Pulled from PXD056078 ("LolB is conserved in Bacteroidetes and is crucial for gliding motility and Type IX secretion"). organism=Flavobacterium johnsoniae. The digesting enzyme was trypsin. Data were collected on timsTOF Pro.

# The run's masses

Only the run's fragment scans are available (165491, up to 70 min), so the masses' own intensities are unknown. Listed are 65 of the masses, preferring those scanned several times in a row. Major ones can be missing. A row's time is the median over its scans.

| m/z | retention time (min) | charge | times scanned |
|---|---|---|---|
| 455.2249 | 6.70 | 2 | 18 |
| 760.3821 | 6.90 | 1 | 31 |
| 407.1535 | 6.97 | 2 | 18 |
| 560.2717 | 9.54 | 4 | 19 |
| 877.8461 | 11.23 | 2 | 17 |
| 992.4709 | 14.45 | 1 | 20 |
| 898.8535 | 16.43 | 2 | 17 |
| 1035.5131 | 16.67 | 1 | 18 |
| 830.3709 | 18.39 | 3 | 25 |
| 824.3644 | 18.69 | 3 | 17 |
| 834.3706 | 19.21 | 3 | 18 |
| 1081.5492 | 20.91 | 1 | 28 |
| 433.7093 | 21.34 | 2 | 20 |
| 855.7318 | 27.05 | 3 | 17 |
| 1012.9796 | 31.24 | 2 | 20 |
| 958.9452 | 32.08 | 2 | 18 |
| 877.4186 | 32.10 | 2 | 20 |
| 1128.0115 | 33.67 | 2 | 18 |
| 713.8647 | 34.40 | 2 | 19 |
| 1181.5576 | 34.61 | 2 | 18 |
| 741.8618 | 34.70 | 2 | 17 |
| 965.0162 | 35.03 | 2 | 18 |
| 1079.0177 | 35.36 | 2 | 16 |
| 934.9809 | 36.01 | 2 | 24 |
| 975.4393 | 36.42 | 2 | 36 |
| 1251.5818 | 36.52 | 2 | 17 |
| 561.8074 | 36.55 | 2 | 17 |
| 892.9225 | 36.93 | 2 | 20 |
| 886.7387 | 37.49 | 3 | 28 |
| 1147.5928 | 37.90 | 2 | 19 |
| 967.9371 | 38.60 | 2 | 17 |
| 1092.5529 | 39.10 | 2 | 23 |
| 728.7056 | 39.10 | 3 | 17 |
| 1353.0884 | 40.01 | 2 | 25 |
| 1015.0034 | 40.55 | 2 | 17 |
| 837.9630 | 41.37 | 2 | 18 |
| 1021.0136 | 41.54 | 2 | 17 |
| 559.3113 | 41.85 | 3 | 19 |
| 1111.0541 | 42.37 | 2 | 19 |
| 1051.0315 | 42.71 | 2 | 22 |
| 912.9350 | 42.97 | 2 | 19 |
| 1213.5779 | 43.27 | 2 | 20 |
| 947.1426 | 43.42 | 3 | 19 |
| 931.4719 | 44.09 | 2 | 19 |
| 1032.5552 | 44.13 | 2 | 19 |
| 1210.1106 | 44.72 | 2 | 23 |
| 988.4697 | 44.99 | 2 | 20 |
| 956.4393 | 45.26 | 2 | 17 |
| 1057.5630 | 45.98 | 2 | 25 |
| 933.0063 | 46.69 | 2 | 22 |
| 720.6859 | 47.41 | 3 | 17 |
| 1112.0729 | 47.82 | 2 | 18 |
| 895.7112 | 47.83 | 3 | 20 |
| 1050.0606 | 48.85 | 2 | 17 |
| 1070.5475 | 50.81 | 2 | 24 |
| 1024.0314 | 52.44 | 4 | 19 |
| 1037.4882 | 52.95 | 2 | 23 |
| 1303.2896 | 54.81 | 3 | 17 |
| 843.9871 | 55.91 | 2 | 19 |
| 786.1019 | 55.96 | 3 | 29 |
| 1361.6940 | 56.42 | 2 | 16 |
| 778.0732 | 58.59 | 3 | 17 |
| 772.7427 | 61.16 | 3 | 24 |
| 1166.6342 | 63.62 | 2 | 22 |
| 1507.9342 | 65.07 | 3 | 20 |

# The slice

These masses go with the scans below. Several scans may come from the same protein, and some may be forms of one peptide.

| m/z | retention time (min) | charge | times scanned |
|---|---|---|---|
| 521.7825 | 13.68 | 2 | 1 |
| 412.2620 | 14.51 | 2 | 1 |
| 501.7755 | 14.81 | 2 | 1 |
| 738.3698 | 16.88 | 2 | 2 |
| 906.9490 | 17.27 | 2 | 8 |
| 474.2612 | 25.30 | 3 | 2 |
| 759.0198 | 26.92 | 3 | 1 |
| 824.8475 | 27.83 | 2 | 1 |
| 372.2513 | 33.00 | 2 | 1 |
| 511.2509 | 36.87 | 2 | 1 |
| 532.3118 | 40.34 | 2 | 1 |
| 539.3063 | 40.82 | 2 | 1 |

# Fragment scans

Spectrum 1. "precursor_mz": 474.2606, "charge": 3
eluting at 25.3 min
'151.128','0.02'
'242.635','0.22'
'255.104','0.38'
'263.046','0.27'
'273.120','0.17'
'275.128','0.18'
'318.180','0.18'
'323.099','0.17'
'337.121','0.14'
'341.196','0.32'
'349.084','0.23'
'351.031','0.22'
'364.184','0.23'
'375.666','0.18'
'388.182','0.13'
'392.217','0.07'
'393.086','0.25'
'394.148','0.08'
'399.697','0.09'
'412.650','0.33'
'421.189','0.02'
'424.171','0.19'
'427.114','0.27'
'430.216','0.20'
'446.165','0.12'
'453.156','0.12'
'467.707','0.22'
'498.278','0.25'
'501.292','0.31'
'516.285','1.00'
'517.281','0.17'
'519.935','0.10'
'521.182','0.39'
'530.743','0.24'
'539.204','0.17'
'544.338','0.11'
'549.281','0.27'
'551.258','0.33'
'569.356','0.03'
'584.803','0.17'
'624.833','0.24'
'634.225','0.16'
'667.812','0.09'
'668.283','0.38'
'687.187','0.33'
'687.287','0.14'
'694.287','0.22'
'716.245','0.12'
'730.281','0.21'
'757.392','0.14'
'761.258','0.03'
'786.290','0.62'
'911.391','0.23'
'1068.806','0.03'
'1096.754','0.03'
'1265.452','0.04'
Call: HHLLYQLPTGGGK [0.90]
Source protein: Superfamily II DNA or RNA helicase (SAMN05444388_110136, A0A1M6TNR7)
Fragment matches: 275.128 b2; 318.180 y4; 498.278 y6-18; 501.292 b4; 516.285 y6; 517.281 y10^2

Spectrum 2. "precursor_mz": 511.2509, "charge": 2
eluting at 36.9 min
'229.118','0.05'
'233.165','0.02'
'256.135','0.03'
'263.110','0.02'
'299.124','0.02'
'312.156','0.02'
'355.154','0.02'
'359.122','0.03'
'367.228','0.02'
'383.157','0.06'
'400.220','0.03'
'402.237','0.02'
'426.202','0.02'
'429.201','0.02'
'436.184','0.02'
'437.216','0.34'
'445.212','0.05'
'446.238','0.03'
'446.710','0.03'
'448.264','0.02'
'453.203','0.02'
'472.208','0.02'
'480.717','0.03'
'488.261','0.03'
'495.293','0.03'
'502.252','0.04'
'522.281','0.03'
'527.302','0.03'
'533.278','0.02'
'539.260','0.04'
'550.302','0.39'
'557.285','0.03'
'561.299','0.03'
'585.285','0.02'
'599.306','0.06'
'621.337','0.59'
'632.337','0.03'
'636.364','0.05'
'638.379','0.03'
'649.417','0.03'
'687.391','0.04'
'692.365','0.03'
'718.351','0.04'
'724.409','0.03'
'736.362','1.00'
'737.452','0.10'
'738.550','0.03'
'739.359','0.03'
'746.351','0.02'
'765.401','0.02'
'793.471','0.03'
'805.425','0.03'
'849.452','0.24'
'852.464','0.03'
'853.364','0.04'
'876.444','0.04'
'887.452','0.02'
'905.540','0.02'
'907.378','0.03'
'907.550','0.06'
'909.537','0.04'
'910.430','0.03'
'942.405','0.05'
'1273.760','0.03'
Call: GDIDAIFDR [0.99]
Source protein: Superfamily II DNA or RNA helicase (SAMN05444388_110136, A0A1M6TNR7)
Fragment matches: 229.118 internal DI; 383.157 b4-18; 437.216 y3; 472.208 b5; 502.252 p-18^2; 533.278 y4-17; 550.302 y4; 585.285 b6; 621.337 y5; 718.351 y6-18; 736.362 y6; 849.452 y7

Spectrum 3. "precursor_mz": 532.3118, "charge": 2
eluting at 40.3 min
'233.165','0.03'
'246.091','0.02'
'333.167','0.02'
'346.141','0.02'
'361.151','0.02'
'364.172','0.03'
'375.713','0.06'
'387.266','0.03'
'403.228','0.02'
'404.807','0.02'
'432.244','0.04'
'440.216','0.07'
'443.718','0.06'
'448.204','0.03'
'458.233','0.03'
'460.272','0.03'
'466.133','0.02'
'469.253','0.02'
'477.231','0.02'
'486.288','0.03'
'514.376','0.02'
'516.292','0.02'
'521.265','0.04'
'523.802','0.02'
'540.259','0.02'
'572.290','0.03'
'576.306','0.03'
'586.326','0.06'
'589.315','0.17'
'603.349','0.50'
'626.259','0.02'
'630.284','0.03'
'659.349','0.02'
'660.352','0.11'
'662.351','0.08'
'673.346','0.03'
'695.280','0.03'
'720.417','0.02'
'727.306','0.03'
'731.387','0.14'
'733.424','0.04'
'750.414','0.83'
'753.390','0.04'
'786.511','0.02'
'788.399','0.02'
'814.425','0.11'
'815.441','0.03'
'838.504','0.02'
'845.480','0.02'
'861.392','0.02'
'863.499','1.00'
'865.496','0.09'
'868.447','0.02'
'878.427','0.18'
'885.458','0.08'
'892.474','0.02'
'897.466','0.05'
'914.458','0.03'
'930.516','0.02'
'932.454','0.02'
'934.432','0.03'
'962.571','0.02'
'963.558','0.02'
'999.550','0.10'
Call: TVIFSEIVR [0.98]
Source protein: Superfamily II DNA or RNA helicase (SAMN05444388_110136, A0A1M6TNR7)
Fragment matches: 375.713 y6^2; 387.266 y3; 523.802 p-17^2; 586.326 y5-17; 603.349 y5; 659.349 b6-18; 750.414 y6; 845.480 y7-18; 863.499 y7; 962.571 y8

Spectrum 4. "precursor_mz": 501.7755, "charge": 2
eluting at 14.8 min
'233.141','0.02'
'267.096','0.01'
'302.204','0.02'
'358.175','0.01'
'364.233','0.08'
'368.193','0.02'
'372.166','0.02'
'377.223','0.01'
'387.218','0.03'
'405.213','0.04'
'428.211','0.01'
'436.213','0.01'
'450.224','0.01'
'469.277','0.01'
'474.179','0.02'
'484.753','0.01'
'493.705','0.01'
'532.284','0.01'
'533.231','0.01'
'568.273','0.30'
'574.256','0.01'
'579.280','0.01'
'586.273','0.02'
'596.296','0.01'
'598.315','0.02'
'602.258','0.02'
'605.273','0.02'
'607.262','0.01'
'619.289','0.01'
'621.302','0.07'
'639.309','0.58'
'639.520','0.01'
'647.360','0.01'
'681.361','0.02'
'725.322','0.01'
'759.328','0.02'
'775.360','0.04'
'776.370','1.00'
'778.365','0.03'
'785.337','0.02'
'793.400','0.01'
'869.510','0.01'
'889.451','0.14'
Call: LLHAYTER [0.99]
Source protein: Superfamily II DNA or RNA helicase (SAMN05444388_110136, A0A1M6TNR7)
Fragment matches: 364.233 b3; 372.166 internal HAY; 405.213 y3; 568.273 y4; 621.302 y5-18; 639.309 y5; 776.370 y6; 889.451 y7

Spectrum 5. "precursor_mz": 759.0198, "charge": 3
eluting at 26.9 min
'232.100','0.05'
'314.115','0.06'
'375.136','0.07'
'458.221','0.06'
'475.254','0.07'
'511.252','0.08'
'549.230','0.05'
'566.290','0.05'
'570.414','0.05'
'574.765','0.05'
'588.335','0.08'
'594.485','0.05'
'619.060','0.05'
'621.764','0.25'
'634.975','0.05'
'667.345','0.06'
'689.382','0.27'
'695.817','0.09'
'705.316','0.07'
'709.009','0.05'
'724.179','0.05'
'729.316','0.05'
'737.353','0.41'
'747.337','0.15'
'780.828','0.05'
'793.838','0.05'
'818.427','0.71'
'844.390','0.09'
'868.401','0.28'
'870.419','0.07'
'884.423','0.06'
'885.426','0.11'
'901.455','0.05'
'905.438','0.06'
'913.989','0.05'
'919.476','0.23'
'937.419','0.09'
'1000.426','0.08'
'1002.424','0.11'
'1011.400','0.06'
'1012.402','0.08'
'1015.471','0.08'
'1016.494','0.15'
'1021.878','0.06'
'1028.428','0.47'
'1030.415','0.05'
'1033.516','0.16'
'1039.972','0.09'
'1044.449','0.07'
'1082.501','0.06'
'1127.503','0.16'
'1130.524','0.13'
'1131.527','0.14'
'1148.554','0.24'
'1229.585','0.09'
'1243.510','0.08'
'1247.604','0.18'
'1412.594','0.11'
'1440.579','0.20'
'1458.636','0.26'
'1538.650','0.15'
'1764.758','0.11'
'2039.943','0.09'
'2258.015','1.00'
Call: SLEQHAAMC[Carbamidomethyl]VDNTETLQEAK [0.99]
Source protein: Superfamily II DNA or RNA helicase (SAMN05444388_110136, A0A1M6TNR7)
Fragment matches: 375.136 internal C[Carbamidomethyl]VD; 458.221 b4; 475.254 y4; 574.765 y10^2; 588.335 y5; 621.764 b11^2; 689.382 y6; 695.817 y12-17^2; 729.316 b13^2; 737.353 b7; 793.838 b14^2; 818.427 y7; 868.401 b8; 901.455 y8-18; 919.476 y8; 1011.400 b9-17; 1016.494 y9-17; 1028.428 b9; 1033.516 y9; 1127.503 b10; 1130.524 y10-18; 1131.527 y10-17; 1148.554 y10; 1229.585 y11-18; 1247.604 y11; 1440.579 b13-17

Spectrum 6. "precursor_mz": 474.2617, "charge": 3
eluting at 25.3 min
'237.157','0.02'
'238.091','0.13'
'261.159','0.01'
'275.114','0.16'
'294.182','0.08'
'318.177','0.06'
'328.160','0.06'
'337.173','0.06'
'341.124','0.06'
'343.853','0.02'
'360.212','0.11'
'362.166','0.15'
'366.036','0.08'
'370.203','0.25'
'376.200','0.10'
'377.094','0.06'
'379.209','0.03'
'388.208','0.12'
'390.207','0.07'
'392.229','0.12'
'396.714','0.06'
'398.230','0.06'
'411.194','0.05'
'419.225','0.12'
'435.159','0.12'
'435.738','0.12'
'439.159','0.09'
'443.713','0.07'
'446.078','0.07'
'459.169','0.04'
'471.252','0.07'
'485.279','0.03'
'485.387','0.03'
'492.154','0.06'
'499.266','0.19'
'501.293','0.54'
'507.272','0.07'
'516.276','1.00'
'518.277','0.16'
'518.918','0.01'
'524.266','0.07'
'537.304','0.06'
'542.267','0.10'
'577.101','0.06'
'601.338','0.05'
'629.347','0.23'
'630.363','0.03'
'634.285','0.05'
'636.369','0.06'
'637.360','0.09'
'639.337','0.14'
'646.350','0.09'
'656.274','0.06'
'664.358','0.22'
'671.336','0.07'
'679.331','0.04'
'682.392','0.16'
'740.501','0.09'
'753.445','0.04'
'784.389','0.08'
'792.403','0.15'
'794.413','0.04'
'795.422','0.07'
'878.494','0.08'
Same precursor as scan 1 and at about the same time. Shared peaks include scan 1's b4, y4 and y6.
Call: HHLLYQLPTGGGK [0.99]
Source protein: Superfamily II DNA or RNA helicase (SAMN05444388_110136, A0A1M6TNR7)
Fragment matches: 261.159 y3; 318.177 y4; 360.212 a3; 370.203 b3-18; 379.209 y8^2; 388.208 b3; 396.714 b6^2; 419.225 y5; 501.293 b4; 516.276 y6; 646.350 b5-18; 664.358 b5; 792.403 b6

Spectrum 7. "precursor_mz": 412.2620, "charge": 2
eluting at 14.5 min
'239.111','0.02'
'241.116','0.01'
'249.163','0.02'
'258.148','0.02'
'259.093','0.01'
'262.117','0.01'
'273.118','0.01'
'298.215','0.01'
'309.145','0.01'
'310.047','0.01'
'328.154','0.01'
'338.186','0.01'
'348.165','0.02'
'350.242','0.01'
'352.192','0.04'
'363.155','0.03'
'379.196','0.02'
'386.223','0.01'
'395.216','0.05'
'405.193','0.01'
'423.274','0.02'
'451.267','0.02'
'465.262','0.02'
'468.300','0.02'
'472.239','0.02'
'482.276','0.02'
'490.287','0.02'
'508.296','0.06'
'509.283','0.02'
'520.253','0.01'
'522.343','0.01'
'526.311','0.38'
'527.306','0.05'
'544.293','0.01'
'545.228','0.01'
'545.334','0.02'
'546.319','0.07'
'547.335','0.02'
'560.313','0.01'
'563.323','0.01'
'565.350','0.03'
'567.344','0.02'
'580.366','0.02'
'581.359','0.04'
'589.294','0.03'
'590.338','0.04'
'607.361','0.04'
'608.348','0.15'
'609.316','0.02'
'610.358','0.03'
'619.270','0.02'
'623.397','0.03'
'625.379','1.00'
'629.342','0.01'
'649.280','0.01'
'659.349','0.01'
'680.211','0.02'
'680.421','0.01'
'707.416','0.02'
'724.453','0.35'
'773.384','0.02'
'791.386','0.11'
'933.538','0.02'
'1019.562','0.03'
Call: VVVLTHR [0.90]
Source protein: Superfamily II DNA or RNA helicase (SAMN05444388_110136, A0A1M6TNR7)
Fragment matches: 298.215 b3; 395.216 y3-18; 451.267 internal VLTH; 508.296 y4-18; 509.283 y4-17; 526.311 y4; 607.361 y5-18; 608.348 y5-17; 625.379 y5; 707.416 y6-17; 724.453 y6

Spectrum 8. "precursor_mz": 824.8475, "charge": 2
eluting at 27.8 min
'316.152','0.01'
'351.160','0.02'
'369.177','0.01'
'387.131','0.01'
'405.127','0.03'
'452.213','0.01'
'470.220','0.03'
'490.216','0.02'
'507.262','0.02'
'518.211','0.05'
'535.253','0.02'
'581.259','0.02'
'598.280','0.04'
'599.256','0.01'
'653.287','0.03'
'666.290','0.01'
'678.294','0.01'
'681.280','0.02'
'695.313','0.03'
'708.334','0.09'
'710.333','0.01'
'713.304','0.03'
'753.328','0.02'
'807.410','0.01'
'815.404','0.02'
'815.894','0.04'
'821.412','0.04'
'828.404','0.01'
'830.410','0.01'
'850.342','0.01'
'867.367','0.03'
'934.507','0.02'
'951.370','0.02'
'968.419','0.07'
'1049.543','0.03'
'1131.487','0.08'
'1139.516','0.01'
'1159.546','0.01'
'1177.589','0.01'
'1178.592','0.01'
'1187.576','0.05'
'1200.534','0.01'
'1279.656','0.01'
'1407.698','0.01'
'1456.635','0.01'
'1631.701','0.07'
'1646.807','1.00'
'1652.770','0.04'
Call: SSDDLYTNSMMQEK [0.99]
Source protein: Superfamily II DNA or RNA helicase (SAMN05444388_110136, A0A1M6TNR7)
Fragment matches: 405.127 b4; 490.216 a5; 518.211 b5; 535.253 y4; 666.290 y5; 681.280 b6; 753.328 y6; 850.342 y7-17; 867.367 y7; 968.419 y8; 1131.487 y9; 1456.635 y12-18

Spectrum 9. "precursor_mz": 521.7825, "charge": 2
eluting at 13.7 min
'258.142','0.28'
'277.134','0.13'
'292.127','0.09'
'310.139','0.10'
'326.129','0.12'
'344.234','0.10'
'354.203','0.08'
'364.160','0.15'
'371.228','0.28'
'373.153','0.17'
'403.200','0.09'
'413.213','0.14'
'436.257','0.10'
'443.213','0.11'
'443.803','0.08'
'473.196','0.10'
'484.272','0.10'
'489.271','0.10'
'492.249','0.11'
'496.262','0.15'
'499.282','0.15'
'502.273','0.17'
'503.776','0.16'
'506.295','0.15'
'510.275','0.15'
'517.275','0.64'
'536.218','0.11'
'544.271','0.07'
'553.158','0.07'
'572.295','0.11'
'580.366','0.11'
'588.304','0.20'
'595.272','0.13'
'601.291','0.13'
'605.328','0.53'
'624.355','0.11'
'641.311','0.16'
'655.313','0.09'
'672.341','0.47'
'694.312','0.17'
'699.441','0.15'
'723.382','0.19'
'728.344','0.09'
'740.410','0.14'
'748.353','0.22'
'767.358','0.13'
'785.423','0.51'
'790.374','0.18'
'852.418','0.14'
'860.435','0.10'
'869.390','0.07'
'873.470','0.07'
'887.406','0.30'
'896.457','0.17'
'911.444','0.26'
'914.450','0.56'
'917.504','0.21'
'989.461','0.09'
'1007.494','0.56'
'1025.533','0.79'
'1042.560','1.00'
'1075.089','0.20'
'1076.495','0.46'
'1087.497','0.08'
Call: KELYAYQK [0.95]
Source protein: Superfamily II DNA or RNA helicase (SAMN05444388_110136, A0A1M6TNR7)
Fragment matches: 258.142 b2; 354.203 b3-17; 371.228 b3; 492.249 y4-17; 517.275 b4-17; 588.304 b5-17; 605.328 b5; 655.313 y5-17; 672.341 y5; 785.423 y6; 896.457 b7; 914.450 y7; 1042.560 p

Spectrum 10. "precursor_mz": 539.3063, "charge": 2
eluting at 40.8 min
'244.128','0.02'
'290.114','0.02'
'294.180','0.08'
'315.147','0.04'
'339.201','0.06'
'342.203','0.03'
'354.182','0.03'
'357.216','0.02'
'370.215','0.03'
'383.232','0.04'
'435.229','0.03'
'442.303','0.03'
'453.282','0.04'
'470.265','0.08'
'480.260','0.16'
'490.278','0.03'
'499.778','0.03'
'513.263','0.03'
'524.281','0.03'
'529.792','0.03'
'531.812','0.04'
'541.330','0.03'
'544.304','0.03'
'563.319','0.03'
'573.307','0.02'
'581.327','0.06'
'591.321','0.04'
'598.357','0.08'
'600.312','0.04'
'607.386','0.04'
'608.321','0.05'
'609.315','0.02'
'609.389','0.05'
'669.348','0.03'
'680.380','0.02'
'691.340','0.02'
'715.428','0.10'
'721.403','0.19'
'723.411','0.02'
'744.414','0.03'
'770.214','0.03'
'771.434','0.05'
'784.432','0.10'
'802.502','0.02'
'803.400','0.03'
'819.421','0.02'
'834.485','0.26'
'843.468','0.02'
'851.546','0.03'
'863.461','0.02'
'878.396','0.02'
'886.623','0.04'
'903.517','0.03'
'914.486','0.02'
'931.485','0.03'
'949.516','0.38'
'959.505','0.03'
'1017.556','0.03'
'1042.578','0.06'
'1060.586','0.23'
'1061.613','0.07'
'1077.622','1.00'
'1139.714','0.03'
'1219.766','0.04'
Call: KDILQWFK [0.99]
Source protein: Superfamily II DNA or RNA helicase (SAMN05444388_110136, A0A1M6TNR7)
Fragment matches: 244.128 b2; 294.180 y2; 339.201 b3-18; 342.203 internal DIL; 357.216 b3; 480.260 y3; 581.327 b5-17; 598.357 b5; 608.321 y4; 721.403 y5; 784.432 b6; 834.485 y6; 914.486 b7-17; 931.485 b7; 949.516 y7

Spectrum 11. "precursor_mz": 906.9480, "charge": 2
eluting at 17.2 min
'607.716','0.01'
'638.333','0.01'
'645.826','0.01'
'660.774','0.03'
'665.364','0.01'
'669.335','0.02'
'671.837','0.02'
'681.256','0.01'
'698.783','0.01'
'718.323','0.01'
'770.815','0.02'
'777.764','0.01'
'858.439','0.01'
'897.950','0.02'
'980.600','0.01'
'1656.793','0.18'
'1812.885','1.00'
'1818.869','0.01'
Call: none found

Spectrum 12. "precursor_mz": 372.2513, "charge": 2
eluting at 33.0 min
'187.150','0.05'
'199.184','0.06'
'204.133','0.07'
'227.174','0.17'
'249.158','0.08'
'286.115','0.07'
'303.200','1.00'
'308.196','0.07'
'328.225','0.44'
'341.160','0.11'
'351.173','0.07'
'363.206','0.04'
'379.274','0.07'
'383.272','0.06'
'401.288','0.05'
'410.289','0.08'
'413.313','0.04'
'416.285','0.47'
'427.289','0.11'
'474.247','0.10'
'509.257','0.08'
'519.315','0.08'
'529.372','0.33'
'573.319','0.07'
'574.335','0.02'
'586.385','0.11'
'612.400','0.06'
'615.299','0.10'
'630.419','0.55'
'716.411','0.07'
Call: LTLLVGK [0.90]
Source protein: Superfamily II DNA or RNA helicase (SAMN05444388_110136, A0A1M6TNR7)
Fragment matches: 204.133 y2; 227.174 internal LL; 303.200 y3; 328.225 b3; 416.285 y4; 427.289 internal TLLV; 529.372 y5; 612.400 y6-18; 630.419 y6

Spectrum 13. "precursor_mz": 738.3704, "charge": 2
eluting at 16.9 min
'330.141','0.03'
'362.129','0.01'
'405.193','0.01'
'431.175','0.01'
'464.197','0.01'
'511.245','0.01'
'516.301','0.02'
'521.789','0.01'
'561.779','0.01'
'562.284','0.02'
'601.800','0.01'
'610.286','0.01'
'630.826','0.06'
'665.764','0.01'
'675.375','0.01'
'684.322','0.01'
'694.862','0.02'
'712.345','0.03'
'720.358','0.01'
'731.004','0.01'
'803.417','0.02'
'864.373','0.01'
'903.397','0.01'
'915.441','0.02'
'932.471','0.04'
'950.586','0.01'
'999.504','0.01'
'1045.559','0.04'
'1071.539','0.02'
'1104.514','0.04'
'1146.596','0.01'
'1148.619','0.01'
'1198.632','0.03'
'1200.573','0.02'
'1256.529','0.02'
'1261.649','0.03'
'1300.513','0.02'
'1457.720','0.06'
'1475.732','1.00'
Call: SQNTLEIEREEK [0.99]
Source protein: Superfamily II DNA or RNA helicase (SAMN05444388_110136, A0A1M6TNR7)
Fragment matches: 330.141 b3; 405.193 y3; 630.826 y10^2; 694.862 y11^2; 803.417 y6; 915.441 b8; 932.471 y7; 1045.559 y8; 1071.539 b9; 1146.596 y9; 1200.573 b10; 1475.732 p

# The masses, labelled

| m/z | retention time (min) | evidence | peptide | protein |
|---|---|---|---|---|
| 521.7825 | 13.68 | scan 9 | KELYAYQK | Superfamily II DNA or RNA helicase (A0A1M6TNR7) |
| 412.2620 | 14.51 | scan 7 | VVVLTHR | Superfamily II DNA or RNA helicase (A0A1M6TNR7) |
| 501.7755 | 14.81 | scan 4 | LLHAYTER | Superfamily II DNA or RNA helicase (A0A1M6TNR7) |
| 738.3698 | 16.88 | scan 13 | SQNTLEIEREEK | Superfamily II DNA or RNA helicase (A0A1M6TNR7) |
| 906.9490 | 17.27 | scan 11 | no label | - |
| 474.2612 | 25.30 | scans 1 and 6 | HHLLYQLPTGGGK | Superfamily II DNA or RNA helicase (A0A1M6TNR7) |
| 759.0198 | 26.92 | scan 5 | SLEQHAAMC[Carbamidomethyl]VDNTETLQEAK | Superfamily II DNA or RNA helicase (A0A1M6TNR7) |
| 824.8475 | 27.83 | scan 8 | SSDDLYTNSMMQEK | Superfamily II DNA or RNA helicase (A0A1M6TNR7) |
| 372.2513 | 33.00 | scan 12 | LTLLVGK | Superfamily II DNA or RNA helicase (A0A1M6TNR7) |
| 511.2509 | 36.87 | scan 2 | GDIDAIFDR | Superfamily II DNA or RNA helicase (A0A1M6TNR7) |
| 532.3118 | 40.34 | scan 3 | TVIFSEIVR | Superfamily II DNA or RNA helicase (A0A1M6TNR7) |
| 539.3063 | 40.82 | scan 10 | KDILQWFK | Superfamily II DNA or RNA helicase (A0A1M6TNR7) |

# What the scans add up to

- Scans 1, 2, 3, 4, 5, 6, 7, 8, 9, 10, 12 and 13: 11 peptides of Superfamily II DNA or RNA helicase (SAMN05444388_110136, A0A1M6TNR7). These scans cover residues 2-30, 38-59, 69-75, 223-244, 287-294, 436-455 and 495-501 of its 512 residues.